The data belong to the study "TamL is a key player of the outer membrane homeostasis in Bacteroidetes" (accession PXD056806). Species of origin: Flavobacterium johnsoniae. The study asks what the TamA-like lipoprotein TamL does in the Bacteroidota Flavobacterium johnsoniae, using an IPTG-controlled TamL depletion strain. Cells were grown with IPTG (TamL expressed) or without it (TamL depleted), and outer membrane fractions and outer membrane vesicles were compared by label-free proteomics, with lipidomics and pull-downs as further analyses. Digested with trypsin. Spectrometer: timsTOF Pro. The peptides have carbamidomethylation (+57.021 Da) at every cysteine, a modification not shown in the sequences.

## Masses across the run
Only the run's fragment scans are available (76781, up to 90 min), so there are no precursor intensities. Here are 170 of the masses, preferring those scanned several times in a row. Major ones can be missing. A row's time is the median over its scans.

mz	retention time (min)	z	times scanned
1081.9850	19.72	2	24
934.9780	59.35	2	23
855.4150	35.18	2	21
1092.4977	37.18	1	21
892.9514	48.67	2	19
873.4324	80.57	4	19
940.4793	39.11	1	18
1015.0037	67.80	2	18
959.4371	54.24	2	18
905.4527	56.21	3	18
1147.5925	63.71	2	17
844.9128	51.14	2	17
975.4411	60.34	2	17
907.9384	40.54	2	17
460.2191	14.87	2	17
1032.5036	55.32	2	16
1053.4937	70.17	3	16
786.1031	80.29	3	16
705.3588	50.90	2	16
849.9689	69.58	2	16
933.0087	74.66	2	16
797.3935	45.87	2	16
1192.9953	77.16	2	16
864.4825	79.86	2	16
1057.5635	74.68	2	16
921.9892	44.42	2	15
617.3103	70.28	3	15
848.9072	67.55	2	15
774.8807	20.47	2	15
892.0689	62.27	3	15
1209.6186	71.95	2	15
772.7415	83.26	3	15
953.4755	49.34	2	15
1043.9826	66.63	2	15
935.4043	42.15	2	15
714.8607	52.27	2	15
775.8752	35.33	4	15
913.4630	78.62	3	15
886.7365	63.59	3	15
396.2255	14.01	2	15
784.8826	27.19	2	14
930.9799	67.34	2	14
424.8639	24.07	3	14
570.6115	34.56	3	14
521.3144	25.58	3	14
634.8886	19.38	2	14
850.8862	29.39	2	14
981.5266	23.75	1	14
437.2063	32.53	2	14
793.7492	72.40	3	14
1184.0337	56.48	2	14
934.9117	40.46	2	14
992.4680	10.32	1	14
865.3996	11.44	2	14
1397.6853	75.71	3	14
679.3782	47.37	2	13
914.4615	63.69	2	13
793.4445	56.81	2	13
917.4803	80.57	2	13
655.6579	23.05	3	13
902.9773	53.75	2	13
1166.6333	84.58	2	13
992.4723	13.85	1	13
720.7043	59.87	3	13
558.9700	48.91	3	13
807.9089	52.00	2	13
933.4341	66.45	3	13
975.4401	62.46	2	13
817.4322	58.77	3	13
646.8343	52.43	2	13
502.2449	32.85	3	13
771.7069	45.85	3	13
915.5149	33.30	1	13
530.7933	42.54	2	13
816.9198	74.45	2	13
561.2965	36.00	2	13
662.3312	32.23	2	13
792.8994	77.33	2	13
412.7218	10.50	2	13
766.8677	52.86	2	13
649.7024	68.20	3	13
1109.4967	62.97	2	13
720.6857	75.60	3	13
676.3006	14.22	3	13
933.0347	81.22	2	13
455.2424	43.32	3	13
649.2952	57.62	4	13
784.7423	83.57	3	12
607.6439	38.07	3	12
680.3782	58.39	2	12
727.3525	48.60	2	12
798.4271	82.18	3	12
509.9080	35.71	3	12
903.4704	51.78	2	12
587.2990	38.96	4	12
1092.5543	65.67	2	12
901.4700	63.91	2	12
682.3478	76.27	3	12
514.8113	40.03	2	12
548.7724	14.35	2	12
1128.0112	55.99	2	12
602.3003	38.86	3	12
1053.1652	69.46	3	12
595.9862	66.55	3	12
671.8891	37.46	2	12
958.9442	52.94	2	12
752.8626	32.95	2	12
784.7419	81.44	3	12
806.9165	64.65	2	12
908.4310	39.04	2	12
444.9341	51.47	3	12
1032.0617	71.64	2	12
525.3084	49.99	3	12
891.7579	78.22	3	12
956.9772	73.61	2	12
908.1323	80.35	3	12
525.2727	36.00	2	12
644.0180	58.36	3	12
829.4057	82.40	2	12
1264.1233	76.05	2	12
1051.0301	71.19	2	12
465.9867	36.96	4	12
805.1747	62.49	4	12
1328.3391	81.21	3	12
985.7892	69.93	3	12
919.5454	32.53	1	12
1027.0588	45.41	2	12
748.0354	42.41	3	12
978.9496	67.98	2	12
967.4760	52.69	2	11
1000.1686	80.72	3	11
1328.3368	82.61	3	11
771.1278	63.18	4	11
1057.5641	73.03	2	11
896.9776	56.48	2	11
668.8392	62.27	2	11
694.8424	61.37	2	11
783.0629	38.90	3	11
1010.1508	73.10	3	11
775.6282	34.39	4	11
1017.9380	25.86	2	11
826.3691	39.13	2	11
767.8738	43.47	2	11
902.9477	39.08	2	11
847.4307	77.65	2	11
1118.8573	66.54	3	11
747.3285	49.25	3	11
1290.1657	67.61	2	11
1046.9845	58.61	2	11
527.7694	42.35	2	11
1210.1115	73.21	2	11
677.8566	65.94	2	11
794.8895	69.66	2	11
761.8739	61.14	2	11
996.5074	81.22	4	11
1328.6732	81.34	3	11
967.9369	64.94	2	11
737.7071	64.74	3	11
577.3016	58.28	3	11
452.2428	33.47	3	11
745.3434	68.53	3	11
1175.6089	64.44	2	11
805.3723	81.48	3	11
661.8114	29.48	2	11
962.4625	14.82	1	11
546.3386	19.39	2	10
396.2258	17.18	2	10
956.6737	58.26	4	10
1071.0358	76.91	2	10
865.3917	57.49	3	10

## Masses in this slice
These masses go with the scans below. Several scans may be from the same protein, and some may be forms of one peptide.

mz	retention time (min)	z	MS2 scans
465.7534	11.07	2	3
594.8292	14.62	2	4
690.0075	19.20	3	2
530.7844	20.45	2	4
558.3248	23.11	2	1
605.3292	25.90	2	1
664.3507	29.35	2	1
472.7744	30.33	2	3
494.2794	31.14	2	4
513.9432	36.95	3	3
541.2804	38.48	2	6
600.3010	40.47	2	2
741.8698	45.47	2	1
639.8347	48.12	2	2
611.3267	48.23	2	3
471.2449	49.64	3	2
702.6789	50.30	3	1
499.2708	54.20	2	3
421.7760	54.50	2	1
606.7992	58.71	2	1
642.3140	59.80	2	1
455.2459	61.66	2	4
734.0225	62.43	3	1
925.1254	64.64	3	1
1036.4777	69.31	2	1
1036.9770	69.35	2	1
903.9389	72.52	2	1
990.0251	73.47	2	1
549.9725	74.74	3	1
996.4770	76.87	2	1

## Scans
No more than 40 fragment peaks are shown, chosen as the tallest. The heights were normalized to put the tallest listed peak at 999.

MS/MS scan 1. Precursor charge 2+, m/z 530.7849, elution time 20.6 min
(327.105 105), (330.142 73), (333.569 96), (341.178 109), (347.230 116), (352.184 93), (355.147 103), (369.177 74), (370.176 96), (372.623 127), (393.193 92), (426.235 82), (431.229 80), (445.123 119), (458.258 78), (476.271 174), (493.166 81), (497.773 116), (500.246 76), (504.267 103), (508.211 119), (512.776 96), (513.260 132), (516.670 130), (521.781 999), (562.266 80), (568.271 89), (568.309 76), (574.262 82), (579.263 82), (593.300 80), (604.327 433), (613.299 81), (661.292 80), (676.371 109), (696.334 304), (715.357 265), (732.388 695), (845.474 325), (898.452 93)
Best candidate: QSIGAQELSK (firm, 99%)
Explained peaks: 521.78 = prec-H2O++, 732.39 = y7, 604.33 = y5, 845.47 = y8, 696.33 = b7-H2O, 715.36 = y7-NH3, 476.27 = y4, 347.23 = y3, 568.27 = b6-NH3, 458.26 = y4-H2O, 369.18 = b4-NH3

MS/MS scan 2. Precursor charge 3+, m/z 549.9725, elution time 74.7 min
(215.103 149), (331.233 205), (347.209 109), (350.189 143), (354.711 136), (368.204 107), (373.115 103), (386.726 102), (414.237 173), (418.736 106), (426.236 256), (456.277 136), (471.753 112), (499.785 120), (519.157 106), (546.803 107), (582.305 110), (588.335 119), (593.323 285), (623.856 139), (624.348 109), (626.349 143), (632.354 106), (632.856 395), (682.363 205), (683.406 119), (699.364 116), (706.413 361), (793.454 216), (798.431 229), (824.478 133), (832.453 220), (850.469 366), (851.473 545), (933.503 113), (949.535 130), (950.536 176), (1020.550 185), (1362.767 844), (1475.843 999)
Best candidate: GDLVDKAVGSLDFIAK (firm, 99%)
Explained peaks: 1475.84 = y14, 1362.77 = y13, 850.47 = y8, 706.41 = y6, 593.32 = y5, 798.43 = b8, 832.45 = y8-H2O, 793.45 = y7, 331.23 = y3, 414.24 = internal VDKA, 215.10 = internal VD, 350.19 = b7++, 949.54 = y9, 699.36 = b7, 471.75 = b10++, 632.35 = y12++

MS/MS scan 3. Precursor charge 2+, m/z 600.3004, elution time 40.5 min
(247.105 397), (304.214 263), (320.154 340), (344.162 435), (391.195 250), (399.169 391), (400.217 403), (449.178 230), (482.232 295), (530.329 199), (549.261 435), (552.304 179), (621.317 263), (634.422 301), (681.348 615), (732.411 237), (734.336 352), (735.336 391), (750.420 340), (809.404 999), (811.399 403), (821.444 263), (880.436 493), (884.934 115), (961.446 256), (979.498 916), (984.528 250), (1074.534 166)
Best candidate: GYVAGAELEYK (firm, 99%)
Explained peaks: 809.40 = y7, 979.50 = y9, 681.35 = y5, 880.44 = y8, 320.15 = b3, 391.20 = b4, 552.30 = y4

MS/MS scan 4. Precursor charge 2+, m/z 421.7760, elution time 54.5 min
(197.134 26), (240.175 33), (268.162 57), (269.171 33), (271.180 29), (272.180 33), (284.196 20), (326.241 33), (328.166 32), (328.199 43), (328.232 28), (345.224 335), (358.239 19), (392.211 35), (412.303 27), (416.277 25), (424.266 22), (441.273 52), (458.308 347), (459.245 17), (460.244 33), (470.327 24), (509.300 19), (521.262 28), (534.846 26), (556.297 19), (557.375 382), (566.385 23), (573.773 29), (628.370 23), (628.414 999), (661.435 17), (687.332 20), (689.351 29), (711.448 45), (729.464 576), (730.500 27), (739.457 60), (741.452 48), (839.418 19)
Best candidate: LTAVLGLR (firm, 99%)
Explained peaks: 628.41 = y6, 729.46 = y7, 557.38 = y5, 458.31 = y4, 345.22 = y3, 268.16 = b3-H2O, 711.45 = y7-H2O, 328.20 = y3-NH3, 284.20 = internal AVL

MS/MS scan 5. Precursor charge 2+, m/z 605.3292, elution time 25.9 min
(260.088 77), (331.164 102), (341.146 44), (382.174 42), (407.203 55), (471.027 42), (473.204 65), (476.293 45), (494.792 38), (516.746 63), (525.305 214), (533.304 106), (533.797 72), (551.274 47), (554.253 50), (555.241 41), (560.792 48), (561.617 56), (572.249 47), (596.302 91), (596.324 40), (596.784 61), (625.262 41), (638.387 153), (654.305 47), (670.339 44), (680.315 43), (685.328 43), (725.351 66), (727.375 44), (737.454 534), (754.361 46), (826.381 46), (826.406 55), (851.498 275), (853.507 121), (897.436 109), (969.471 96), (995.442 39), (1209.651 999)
Best candidate: SGDVNVLSYKK (firm, 99%)
Explained peaks: 1209.65 = prec, 737.45 = y6, 851.50 = y7, 525.31 = y4, 638.39 = y5, 533.30 = y9++, 260.09 = b3, 473.20 = b5, 554.25 = b6-H2O, 754.36 = b8-H2O, 341.15 = b4-H2O, 555.24 = b6-NH3, 596.32 = prec-H2O++

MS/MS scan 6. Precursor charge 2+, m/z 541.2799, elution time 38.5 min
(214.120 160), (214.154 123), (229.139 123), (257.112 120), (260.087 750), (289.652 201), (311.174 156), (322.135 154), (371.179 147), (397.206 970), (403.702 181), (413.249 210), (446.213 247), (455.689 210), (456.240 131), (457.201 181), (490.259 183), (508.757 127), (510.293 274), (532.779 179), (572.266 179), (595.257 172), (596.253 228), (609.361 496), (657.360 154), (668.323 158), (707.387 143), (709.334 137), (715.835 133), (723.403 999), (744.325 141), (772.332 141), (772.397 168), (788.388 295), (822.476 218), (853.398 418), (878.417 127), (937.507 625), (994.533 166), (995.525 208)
Relative to scan 5, the neutral mass is about 128.10 Da lighter. Recurring here: scan 5's b3. Shifted by that mass: that scan's y4 to 397.21 (y3 here), y5 to 510.29 (y4 here), y6 to 609.36 (y5 here), y7 to 723.40 (y6 here).
Best candidate: SGDVNVLSYK (firm, 99%)
Explained peaks: 723.40 = y6, 397.21 = y3, 260.09 = b3, 937.51 = y8, 609.36 = y5, 510.29 = y4, 822.48 = y7, 572.27 = b6, 772.40 = b8, 994.53 = y9, 214.12 = internal VN, 668.32 = b7-NH3

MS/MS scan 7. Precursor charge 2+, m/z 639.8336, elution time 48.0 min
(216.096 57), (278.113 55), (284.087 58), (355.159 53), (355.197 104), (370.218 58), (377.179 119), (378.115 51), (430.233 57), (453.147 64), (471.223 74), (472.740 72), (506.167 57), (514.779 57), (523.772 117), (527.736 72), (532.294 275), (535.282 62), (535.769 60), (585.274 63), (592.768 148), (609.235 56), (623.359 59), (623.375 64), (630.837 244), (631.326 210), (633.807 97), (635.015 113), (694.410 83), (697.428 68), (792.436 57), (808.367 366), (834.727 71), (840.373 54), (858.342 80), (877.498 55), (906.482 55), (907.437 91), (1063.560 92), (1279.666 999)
Best candidate: QSPSNAALSYIK (good, 90%)
Explained peaks: 532.29 = y10++, 630.84 = prec-H2O++, 631.33 = prec-NH3++, 523.77 = y10-NH3++, 1063.56 = y10, 694.41 = y6, 623.38 = y5, 585.27 = b6, 216.10 = b2

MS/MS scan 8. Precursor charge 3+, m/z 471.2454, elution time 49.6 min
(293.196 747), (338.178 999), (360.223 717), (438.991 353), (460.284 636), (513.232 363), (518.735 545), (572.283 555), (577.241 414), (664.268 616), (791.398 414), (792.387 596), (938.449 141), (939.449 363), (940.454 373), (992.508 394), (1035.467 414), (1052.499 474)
Best candidate: VLFNFDSENAKK (good, 90%)
Explained peaks: 360.22 = b3, 460.28 = y4, 1052.50 = y9, 791.40 = y7, 1035.47 = y9-NH3, 938.45 = y8

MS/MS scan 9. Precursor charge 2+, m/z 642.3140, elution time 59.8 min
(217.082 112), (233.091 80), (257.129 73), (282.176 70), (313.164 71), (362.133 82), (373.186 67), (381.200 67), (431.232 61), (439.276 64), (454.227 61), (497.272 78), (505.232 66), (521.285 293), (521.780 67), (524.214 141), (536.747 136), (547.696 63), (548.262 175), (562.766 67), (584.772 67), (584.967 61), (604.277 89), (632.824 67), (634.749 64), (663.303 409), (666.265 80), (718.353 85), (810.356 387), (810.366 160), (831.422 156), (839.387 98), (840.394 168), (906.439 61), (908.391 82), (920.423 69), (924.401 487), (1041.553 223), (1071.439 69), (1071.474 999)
Relative to scan 8, this peptide measures about 128.10 Da lighter. Moved by the same mass: scan 8's y7 to 663.30 (y6 here), y8 to 810.37 (y7 here), y9 to 924.40 (y8 here).
Best candidate: VLFNFDSENAK (firm, 99%)
Explained peaks: 1071.47 = y9, 924.40 = y8, 663.30 = y6, 548.26 = y5, 810.37 = y7, 524.21 = internal FNFD, 217.08 = internal SE, 718.35 = b6-H2O

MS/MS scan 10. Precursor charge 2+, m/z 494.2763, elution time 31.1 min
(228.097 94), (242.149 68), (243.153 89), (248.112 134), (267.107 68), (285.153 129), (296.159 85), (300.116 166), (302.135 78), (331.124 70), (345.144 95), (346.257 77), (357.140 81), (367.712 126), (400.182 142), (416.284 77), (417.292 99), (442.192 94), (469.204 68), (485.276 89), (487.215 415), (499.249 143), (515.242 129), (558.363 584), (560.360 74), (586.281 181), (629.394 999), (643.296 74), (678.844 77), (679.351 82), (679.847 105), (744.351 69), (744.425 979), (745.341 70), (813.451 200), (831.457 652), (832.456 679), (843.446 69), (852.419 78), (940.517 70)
Best candidate: GVSDAAAAVVK (firm, 99%)
Explained peaks: 629.39 = y7, 744.43 = y8, 832.46 = y9 M+1, 831.46 = y9, 558.36 = y6, 813.45 = y9-H2O, 285.15 = internal AAAA, 485.28 = prec-H2O++, 302.14 = internal VSD, 416.28 = y4, 643.30 = b8, 242.15 = internal AAV

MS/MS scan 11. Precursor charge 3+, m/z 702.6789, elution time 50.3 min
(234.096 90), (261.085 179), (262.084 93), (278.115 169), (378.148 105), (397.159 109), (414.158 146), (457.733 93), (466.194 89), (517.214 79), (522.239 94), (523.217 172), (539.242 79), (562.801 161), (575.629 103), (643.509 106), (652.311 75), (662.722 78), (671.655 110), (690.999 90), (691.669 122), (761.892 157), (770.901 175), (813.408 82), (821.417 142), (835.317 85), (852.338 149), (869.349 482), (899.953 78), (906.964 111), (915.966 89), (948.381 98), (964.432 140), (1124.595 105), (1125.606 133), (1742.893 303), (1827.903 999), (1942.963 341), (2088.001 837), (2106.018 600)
Best candidate: YNSTTMNGLPIPSNDPEKK (good, 90%)
Explained peaks: 2106.02 = prec, 869.35 = b8, 1942.96 = y18, 261.09 = b2-NH3, 278.12 = b2, 562.80 = y10++, 1125.61 = y10 M+1, 1124.60 = y10, 457.73 = y8++, 466.19 = b4

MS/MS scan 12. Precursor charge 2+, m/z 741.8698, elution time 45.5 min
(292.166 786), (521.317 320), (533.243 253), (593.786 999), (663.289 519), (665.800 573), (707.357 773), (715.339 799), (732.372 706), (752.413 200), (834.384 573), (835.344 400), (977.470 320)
Best candidate: NRDFEATQFNLK (good, 90%)
Explained peaks: 834.38 = b7, 521.32 = y4, 533.24 = b4

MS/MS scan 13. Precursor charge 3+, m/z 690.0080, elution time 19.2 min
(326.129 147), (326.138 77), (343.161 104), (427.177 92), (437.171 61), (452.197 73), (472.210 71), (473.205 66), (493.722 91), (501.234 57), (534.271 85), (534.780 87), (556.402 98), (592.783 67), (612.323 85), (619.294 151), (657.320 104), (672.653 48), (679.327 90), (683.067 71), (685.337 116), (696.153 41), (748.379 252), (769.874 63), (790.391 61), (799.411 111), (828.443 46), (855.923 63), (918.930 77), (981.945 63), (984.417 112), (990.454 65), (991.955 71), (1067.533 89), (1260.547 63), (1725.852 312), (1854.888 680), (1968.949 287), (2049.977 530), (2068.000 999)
Best candidate: VNEETNGTRPTTFTNTTGK (good, 90%)
Explained peaks: 2068.00 = prec, 1854.89 = y17, 1725.85 = y16, 1968.95 = y18, 748.38 = y14++, 343.16 = b3, 1067.53 = y10, 534.27 = y10++, 612.32 = y11++, 326.14 = b3-NH3, 918.93 = y17-H2O++, 472.21 = b4, 790.39 = y15-NH3++, 501.23 = b9++

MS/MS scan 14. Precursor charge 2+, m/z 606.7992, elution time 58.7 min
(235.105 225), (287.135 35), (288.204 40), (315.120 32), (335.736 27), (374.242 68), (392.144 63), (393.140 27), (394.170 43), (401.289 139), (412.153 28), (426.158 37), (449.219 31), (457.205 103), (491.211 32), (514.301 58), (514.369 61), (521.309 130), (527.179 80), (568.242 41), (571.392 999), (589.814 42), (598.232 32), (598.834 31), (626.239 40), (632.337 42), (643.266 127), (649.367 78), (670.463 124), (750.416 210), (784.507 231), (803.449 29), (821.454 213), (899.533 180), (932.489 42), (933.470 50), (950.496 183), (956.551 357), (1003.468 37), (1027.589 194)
Best candidate: DFEATQFNLK (firm, 99%)
Explained peaks: 235.11 = a2, 821.45 = y7, 750.42 = y6, 950.50 = y8, 521.31 = y4, 649.37 = y5, 374.24 = y3, 392.14 = b3, 933.47 = y8-NH3, 932.49 = y8-H2O, 632.34 = y5-NH3, 803.45 = y7-H2O
Probable co-eluting peptide: GEAGDNVGLLLR/2 at m/z 607.33, with 288.20 = y2, 401.29 = y3, 514.37 = y4, 571.39 = y5, 643.27 = b7, 670.46 = y6, 784.51 = y7, 899.53 = y8, 956.55 = y9, 1027.59 = y10

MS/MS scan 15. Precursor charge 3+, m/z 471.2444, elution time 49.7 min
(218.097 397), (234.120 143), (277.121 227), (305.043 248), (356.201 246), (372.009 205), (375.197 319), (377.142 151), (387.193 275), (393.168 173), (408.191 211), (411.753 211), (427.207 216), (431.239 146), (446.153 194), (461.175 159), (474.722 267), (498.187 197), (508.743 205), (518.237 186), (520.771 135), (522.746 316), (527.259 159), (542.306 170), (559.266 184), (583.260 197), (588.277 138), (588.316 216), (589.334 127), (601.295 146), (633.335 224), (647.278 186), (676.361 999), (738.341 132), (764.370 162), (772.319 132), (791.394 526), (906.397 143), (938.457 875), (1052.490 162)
Same precursor as scan 8 and at about the same time. Recurring here: scan 8's y7, y8 and y9.
Best candidate: VLFNFDSENAKK (good, 90%)
Explained peaks: 676.36 = y6, 938.46 = y8, 791.39 = y7, 387.19 = y7-H2O++, 446.15 = internal DSEN, 518.24 = y9-NH3++, 1052.49 = y9, 377.14 = internal NFD, 589.33 = y5

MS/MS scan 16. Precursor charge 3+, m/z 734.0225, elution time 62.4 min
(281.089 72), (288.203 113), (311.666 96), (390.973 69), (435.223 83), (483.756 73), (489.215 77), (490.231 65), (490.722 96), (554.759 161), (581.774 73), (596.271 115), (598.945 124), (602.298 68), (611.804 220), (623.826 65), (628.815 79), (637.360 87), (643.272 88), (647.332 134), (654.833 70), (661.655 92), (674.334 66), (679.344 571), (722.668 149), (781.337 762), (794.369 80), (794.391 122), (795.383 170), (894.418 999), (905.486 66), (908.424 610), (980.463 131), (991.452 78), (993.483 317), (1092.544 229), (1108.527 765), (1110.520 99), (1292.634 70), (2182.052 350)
Best candidate: KEESSGYIVDLANDGNGYIR (firm, 99%)
Explained peaks: 894.42 = b8, 1108.53 = b10, 781.34 = b7, 908.42 = y8, 679.34 = y6, 993.48 = b9, 1092.54 = y10, 554.76 = b10++, 288.20 = y2, 311.67 = y5++, 794.37 = y7, 1292.63 = b12, 602.30 = b11-H2O++, 490.23 = y9++

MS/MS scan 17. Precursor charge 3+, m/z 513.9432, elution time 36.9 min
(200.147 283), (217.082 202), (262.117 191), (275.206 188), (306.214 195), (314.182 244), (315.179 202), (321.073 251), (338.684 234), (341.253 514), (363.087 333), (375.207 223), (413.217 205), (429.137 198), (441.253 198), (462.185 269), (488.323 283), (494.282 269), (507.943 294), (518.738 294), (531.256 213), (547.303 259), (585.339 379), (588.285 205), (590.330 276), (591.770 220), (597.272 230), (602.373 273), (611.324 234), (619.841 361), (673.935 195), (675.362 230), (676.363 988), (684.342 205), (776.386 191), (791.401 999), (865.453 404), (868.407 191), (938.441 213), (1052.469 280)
Compared with scan 8, this peptide measures about 128.09 Da heavier. The peaks in common include scan 8's y7 and y8. Shifted by that mass: that scan's b3 to 488.32 (b4 here).
Best candidate: KVLFNFDSENAKK (firm, 99%)
Explained peaks: 791.40 = y7, 676.36 = y6, 341.25 = b3, 585.34 = b5-NH3, 507.94 = prec-H2O+++, 488.32 = b4, 602.37 = b5, 314.18 = internal NAK, 338.68 = y6++, 591.77 = y10-NH3++, 938.44 = y8, 275.21 = y2

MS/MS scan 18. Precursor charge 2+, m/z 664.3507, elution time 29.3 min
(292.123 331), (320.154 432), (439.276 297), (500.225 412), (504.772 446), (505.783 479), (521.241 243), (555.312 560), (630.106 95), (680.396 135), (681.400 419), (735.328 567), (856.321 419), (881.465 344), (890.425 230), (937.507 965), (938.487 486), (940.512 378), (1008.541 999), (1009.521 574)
Relative to scan 3, this peptide measures about 128.10 Da heavier. Recurring here: that scan's b3. Moved by the same mass: that scan's y4 to 680.40 (y5 here), y7 to 937.51 (y8 here), y8 to 1008.54 (y9 here).
Best candidate: GYVAGAELEYKK (good, 90%)
Explained peaks: 1008.54 = y9, 937.51 = y8, 504.77 = y9++, 320.15 = b3, 890.43 = b9, 680.40 = y5

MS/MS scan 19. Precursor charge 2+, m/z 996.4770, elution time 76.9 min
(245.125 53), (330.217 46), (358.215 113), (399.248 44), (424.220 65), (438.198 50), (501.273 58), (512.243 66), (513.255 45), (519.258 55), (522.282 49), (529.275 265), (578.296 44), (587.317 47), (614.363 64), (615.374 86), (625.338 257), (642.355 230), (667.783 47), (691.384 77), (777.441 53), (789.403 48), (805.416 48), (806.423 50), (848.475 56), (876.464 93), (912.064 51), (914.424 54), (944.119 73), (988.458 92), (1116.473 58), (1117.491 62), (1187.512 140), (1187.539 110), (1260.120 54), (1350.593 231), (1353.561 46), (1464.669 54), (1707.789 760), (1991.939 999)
Best candidate: IGNPFLYASDDYNFDLK (good, 90%)
Explained peaks: 1991.94 = prec, 1707.79 = y14, 529.28 = b5, 625.34 = b6-NH3, 1350.59 = y11, 642.36 = b6, 1187.51 = y10, 876.46 = b8, 512.24 = b5-NH3, 424.22 = internal FLY, 614.36 = a6, 1116.47 = y9, 914.42 = y7, 245.13 = internal PF, 806.42 = b7 M+1, 522.28 = y4, 805.42 = b7

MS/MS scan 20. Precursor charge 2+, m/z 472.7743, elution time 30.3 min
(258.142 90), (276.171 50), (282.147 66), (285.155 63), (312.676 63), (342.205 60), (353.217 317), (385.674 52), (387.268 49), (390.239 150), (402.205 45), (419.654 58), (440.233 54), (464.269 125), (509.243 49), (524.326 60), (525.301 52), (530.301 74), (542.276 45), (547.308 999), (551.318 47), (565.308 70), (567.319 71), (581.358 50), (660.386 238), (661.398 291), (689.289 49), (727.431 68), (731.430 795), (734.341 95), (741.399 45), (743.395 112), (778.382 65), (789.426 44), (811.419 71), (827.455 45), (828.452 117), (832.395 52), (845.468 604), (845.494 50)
Best candidate: VNAIGTLEK (firm, 99%)
Explained peaks: 547.31 = y5, 731.43 = y7, 845.47 = y8, 660.39 = y6, 828.45 = y8-NH3, 258.14 = y2-H2O, 285.16 = b3, 827.46 = y8-H2O

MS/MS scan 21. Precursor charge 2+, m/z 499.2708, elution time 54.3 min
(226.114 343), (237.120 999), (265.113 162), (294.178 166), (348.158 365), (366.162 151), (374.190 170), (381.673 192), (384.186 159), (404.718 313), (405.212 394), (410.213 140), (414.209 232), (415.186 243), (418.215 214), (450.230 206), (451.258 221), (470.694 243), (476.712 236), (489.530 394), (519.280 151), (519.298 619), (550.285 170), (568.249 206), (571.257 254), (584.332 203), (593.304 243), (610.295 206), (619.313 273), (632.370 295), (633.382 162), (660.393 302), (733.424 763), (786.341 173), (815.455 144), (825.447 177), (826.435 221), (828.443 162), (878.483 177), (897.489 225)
Best candidate: TYTLPQFK (firm, 99%)
Explained peaks: 237.12 = a2, 733.42 = y6, 405.21 = y3-NH3, 632.37 = y5, 294.18 = y2, 265.11 = b2, 366.16 = b3

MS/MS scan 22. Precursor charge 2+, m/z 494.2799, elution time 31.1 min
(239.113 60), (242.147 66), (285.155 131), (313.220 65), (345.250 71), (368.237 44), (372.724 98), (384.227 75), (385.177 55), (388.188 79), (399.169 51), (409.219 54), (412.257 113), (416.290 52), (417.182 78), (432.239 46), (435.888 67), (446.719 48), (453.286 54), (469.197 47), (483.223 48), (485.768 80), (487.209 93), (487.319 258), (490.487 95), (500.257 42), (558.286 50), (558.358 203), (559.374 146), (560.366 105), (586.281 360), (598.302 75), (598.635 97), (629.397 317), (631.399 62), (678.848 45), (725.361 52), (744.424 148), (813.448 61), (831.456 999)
Same precursor as scan 10 and at about the same time. Shared peaks include scan 10's y4, y6, y7, y8 and y9.
Best candidate: GVSDAAAAVVK (firm, 99%)
Explained peaks: 831.46 = y9, 629.40 = y7, 487.32 = y5, 558.36 = y6, 744.42 = y8, 285.16 = internal AAAA, 485.77 = prec-NH3++, 345.25 = y3, 813.45 = y9-H2O, 416.29 = y4, 483.22 = b6-H2O

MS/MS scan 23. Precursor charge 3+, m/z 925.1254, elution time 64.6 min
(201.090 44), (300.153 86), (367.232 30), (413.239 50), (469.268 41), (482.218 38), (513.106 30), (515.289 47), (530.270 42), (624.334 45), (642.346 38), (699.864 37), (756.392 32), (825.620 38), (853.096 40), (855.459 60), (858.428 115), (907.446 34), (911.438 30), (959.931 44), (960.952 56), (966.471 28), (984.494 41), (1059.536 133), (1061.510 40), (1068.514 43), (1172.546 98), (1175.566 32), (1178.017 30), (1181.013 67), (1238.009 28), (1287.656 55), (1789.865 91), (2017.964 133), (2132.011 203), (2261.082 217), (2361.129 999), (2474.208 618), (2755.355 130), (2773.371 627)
Best candidate: AEVITQNVEWSTQLDPEGGSDKLEK (good, 90%)
Explained peaks: 2361.13 = y21, 2773.37 = prec, 2474.21 = y22, 2132.01 = y19, 1059.54 = y10, 2017.96 = y18, 858.43 = y23+++, 1172.55 = y21-NH3++, 1789.87 = y16, 300.15 = b3, 855.46 = b8, 1287.66 = y12, 413.24 = b4, 624.33 = b6-H2O, 201.09 = b2, 530.27 = y10++, 984.49 = b9, 642.35 = b6, 756.39 = b7

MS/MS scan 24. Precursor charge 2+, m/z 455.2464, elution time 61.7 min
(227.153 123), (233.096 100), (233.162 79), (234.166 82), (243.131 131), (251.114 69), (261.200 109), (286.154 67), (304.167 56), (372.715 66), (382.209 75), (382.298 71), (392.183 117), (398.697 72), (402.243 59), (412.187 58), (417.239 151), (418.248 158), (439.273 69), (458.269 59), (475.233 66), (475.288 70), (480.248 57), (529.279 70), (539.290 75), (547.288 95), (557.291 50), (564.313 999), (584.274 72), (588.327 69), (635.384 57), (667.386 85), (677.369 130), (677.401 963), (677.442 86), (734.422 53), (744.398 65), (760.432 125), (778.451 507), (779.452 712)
Best candidate: MTLFLER (firm, 99%)
Explained peaks: 564.31 = y4, 677.40 = y5, 778.45 = y6, 417.24 = y3, 760.43 = y6-H2O, 233.10 = b2, 547.29 = y4-NH3, 588.33 = b5-H2O, 286.15 = y2-H2O, 475.23 = b4-H2O, 304.17 = y2

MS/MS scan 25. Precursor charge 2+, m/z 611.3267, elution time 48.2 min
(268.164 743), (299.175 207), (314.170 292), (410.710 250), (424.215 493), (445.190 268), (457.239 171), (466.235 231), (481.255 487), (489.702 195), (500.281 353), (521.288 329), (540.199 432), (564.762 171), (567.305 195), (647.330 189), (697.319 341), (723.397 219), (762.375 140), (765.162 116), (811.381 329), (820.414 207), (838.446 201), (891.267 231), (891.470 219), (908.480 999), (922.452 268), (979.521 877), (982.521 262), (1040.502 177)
Best candidate: ELAANLSVNYK (good, 90%)
Explained peaks: 908.48 = y8, 979.52 = y9, 424.22 = y3, 481.26 = y9-H2O++, 314.17 = b3, 410.71 = y7-NH3++, 723.40 = y6, 891.47 = y8-NH3, 820.41 = y7-NH3

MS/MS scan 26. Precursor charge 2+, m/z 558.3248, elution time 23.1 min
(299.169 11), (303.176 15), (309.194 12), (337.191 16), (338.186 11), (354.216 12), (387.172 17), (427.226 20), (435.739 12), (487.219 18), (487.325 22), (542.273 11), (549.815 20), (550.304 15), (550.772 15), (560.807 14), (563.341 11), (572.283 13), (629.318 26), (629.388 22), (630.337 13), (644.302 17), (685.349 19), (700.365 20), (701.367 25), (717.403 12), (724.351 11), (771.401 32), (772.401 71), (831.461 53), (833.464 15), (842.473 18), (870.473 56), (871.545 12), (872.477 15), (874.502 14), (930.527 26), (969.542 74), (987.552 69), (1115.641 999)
Best candidate: KGVSDAAAAVVK (firm, 99%)
Explained peaks: 1115.64 = prec, 969.54 = b11, 987.55 = y11, 870.47 = b10, 831.46 = y9, 771.40 = b9, 629.32 = b7, 930.53 = y10, 487.33 = y5, 427.23 = b10-NH3++, 549.82 = prec-NH3++, 700.37 = b8, 842.47 = a10, 354.22 = b4-H2O, 435.74 = b10++

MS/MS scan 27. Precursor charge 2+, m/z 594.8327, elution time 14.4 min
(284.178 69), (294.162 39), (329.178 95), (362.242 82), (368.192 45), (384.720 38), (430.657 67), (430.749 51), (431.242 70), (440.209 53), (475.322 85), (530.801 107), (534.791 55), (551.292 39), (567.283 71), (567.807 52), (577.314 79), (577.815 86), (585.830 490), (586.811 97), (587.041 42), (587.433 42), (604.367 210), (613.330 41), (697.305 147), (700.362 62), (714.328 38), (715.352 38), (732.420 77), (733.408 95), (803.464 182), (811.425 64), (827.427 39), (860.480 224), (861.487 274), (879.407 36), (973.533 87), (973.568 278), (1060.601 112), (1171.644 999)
Relative to scan 1, the neutral mass is about 128.10 Da heavier. Shifted by that mass: scan 1's y3 to 475.32 (y4 here), y4 to 604.37 (y5 here), y5 to 732.42 (y6 here), y7 to 860.48 (y8 here), y8 to 973.57 (y9 here).
Best candidate: QSIGAQELSKK (firm, 99%)
Explained peaks: 585.83 = prec-H2O++, 973.57 = y9, 860.48 = y8, 604.37 = y5, 803.46 = y7, 697.31 = b7-NH3, 1060.60 = y10, 530.80 = y10++, 329.18 = b3, 475.32 = y4, 362.24 = y3, 732.42 = y6, 567.28 = b6-H2O, 440.21 = b5-NH3, 430.75 = y8++, 368.19 = b4-H2O, 827.43 = b8, 714.33 = b7

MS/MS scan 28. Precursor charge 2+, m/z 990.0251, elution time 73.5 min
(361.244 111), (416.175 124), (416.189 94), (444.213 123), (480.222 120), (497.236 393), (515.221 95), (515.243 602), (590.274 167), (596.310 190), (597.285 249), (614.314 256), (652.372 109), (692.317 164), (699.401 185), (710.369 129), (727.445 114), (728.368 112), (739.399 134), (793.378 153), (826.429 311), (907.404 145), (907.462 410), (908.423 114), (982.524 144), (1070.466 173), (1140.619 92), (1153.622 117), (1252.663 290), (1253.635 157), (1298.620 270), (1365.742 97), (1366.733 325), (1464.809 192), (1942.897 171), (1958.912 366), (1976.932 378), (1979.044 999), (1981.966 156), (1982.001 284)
Best candidate: ANETVVINQALSSGSFTLK (good, 90%)
Explained peaks: 1979.04 = prec, 515.24 = b5, 497.24 = b5-H2O, 826.43 = y8, 1252.66 = y12, 614.31 = b6, 597.29 = b6-NH3, 1464.81 = y14, 596.31 = b6-H2O, 739.40 = y7, 710.37 = b7-NH3, 416.18 = b4, 1153.62 = b11, 361.24 = y3, 652.37 = y6, 1365.74 = y13

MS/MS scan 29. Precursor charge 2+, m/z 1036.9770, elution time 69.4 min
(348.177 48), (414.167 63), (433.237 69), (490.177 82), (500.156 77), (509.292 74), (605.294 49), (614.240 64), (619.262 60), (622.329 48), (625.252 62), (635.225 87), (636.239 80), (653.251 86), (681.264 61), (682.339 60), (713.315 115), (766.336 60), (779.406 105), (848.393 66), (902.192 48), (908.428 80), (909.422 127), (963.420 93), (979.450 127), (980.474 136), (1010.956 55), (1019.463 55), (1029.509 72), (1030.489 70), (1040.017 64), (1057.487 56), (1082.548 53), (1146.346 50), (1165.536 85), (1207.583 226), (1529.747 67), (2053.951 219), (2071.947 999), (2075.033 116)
Best candidate: EESSGYIVDLANDGN[+0.9840]GYIR (speculative, 35%); else EESSGYIVDLAN[+0.9840]DGNGYIR (speculative, 10%)
The site of the modification is ambiguous.
Explained peaks for the leading candidate: 909.42 = y8, 963.42 = y9-NH3, 635.23 = b6-H2O, 653.25 = b6, 490.18 = b5, 766.34 = b7

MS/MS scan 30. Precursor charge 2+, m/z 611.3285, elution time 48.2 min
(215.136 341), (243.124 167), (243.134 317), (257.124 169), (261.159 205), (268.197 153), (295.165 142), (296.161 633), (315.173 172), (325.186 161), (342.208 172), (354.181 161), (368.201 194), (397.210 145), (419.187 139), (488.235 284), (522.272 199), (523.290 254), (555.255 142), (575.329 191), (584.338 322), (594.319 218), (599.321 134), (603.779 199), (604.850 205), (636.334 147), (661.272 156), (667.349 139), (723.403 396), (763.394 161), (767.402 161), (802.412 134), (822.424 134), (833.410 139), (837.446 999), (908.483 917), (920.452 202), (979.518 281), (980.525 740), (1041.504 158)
The same precursor as scan 25 and at about the same time. The peaks in common include that scan's y6, y8 and y9.
Best candidate: ELAANLSVNYK (firm, 99%)
Explained peaks: 837.45 = y7, 908.48 = y8, 296.16 = b3-H2O, 723.40 = y6, 215.14 = a2, 243.13 = b2, 979.52 = y9, 523.29 = y4, 594.32 = b6-H2O, 257.12 = internal AAN

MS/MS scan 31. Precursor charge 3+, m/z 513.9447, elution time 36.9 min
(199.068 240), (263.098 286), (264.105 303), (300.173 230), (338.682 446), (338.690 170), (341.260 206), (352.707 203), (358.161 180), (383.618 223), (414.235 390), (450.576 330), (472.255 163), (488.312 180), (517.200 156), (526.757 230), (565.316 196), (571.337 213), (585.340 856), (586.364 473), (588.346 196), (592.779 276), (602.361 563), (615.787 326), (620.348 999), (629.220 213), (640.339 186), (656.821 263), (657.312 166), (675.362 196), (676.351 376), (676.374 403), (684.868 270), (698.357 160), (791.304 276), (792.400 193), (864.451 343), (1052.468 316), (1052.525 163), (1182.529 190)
The same precursor as scan 17 and at about the same time. Recurring here: that scan's b3, b4, b5, y6 and y6++.
Best candidate: KVLFNFDSENAKK (good, 90%)
Explained peaks: 585.34 = b5-NH3, 602.36 = b5, 338.68 = y6++, 676.35 = y6, 864.45 = b7, 656.82 = y11++, 526.76 = y9++, 341.26 = b3, 1182.53 = y10-NH3, 488.31 = b4

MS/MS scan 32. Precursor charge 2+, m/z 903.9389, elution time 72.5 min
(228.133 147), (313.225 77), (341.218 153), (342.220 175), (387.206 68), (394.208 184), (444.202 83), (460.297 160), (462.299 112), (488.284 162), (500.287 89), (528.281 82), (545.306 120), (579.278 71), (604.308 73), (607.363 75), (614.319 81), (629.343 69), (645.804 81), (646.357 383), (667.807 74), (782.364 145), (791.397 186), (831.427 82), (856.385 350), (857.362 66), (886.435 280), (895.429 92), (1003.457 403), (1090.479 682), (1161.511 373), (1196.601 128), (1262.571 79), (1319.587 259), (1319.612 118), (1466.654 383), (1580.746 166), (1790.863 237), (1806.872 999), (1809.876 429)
Best candidate: INIFGTASFTNEYSSR (firm, 99%)
Explained peaks: 1806.87 = prec, 1090.48 = y9, 1003.46 = y8, 646.36 = b6, 1466.65 = y13, 1161.51 = y10, 856.39 = y7, 1319.59 = y12, 488.28 = b4, 341.22 = b3, 228.13 = b2, 545.31 = b5, 895.43 = prec-NH3++, 528.28 = b5-NH3, 1262.57 = y11, 313.23 = a3

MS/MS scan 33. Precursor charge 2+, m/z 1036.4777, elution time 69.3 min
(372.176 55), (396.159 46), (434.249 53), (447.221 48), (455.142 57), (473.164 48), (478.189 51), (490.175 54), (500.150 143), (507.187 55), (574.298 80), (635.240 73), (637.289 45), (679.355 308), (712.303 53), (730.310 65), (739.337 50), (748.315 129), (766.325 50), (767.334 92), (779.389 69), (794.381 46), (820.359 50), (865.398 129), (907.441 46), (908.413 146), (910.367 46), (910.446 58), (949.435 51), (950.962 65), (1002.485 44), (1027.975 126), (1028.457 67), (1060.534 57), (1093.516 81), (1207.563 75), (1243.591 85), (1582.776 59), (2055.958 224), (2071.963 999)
Against scan 16, this peptide measures about 128.10 Da lighter. Recurring here: that scan's y6, y7 and y8. Moved by the same mass: scan 16's b8 to 766.33 (b7 here), b9 to 865.40 (b8 here).
Best candidate: EESSGYIVDLANDGNGYIR (good, 90%)
Explained peaks: 2071.96 = prec, 679.36 = y6, 908.41 = y8, 748.32 = b7-H2O, 865.40 = b8, 1027.98 = prec-NH3++, 1093.52 = b10, 1207.56 = y11, 635.24 = b6-H2O, 1582.78 = y14, 490.18 = b5, 766.33 = b7, 794.38 = y7, 907.44 = y17++

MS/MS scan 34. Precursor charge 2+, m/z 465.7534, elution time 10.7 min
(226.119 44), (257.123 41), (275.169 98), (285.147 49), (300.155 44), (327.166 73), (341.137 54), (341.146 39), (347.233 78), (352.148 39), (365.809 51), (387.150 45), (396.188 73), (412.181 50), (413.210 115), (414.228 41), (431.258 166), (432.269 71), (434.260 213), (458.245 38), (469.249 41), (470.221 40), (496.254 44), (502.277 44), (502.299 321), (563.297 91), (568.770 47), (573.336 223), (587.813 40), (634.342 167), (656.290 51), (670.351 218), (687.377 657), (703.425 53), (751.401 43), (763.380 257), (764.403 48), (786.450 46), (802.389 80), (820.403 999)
Best candidate: GSVNAAGVAGK (firm, 99%)
Explained peaks: 687.38 = y8, 502.30 = y6, 573.34 = y7, 670.35 = y8-NH3, 431.26 = y5, 275.17 = y3, 412.18 = b5-NH3, 786.45 = y9, 226.12 = b3-H2O, 257.12 = internal NAA, 414.23 = y5-NH3, 341.15 = b4-NH3

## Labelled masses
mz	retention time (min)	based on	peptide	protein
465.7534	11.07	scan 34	GSVNAAGVAGK	TonB-dependent receptor (A5FMJ2)
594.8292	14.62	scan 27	QSIGAQELSKK	TonB-dependent receptor (A5FMJ2)
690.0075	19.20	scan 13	VNEETNGTRPTTFTNTTGK	TonB-dependent receptor (A5FMJ2)
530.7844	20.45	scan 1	QSIGAQELSK	TonB-dependent receptor (A5FMJ2)
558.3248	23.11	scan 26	KGVSDAAAAVVK	TonB-dependent receptor (A5FMJ2)
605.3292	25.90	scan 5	SGDVNVLSYKK	TonB-dependent receptor (A5FMJ2)
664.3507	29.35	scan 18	GYVAGAELEYKK	TonB-dependent receptor (A5FMJ2)
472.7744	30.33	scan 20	VNAIGTLEK	TonB-dependent receptor (A5FMJ2)
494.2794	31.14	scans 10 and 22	GVSDAAAAVVK	TonB-dependent receptor (A5FMJ2)
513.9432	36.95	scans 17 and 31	KVLFNFDSENAKK	TonB-dependent receptor (A5FMJ2)
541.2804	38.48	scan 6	SGDVNVLSYK	TonB-dependent receptor (A5FMJ2)
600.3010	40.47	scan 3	GYVAGAELEYK	TonB-dependent receptor (A5FMJ2)
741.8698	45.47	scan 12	NRDFEATQFNLK	TonB-dependent receptor (A5FMJ2)
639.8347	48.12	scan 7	QSPSNAALSYIK	Uncharacterized protein (A5FFS7)
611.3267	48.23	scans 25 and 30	ELAANLSVNYK	TonB-dependent receptor (A5FMJ2)
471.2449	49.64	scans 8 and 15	VLFNFDSENAKK	TonB-dependent receptor (A5FMJ2)
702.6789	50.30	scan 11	YNSTTMNGLPIPSNDPEKK	TonB-dependent receptor (A5FMJ2)
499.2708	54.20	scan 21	TYTLPQFK	TonB-dependent receptor (A5FMJ2)
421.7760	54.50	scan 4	LTAVLGLR	TonB-dependent receptor (A5FMJ2)
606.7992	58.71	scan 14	DFEATQFNLK	TonB-dependent receptor (A5FMJ2)
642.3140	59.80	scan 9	VLFNFDSENAK	TonB-dependent receptor (A5FMJ2)
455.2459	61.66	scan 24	MTLFLER	Uncharacterized protein (A5FFS7)
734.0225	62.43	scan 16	KEESSGYIVDLANDGNGYIR	TonB-dependent receptor (A5FMJ2)
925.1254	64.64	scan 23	AEVITQNVEWSTQLDPEGGSDKLEK	TonB-dependent receptor (A5FMJ2)
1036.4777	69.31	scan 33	EESSGYIVDLANDGNGYIR	TonB-dependent receptor (A5FMJ2)
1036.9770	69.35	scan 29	EESSGYIVDLANDGN[+0.9840]GYIR (only a guess)	TonB-dependent receptor (A5FMJ2), if the peptide is right
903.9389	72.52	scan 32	INIFGTASFTNEYSSR	TonB-dependent receptor (A5FMJ2)
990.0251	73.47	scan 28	ANETVVINQALSSGSFTLK	TonB-dependent receptor (A5FMJ2)
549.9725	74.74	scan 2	GDLVDKAVGSLDFIAK	TonB-dependent receptor (A5FMJ2)
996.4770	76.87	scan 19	IGNPFLYASDDYNFDLK	TonB-dependent receptor (A5FMJ2)

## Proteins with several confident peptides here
- Scans 1, 2, 3, 4, 5, 6, 8, 9, 10, 11, 12, 13, 14, 15, 16, 17, 18, 19, 20, 21, 22, 23, 25, 26, 27, 28, 30, 31, 32, 33 and 34: 27 peptides of TonB-dependent receptor (Fjoh_0545, A5FMJ2). These scans cover residues 91-109, 138-159, 181-199, 320-335, 342-352, 395-414, 489-499, 522-533, 605-637, 663-670, 685-701, 746-769, 790-808, 847-871 and 900-910 of its 922 residues. Scan 29 may belong here too.
- Scans 7 and 24: 2 peptides of Uncharacterized protein (Fjoh_2926, A5FFS7). These scans cover residues 61-67 and 155-166 of its 173 residues.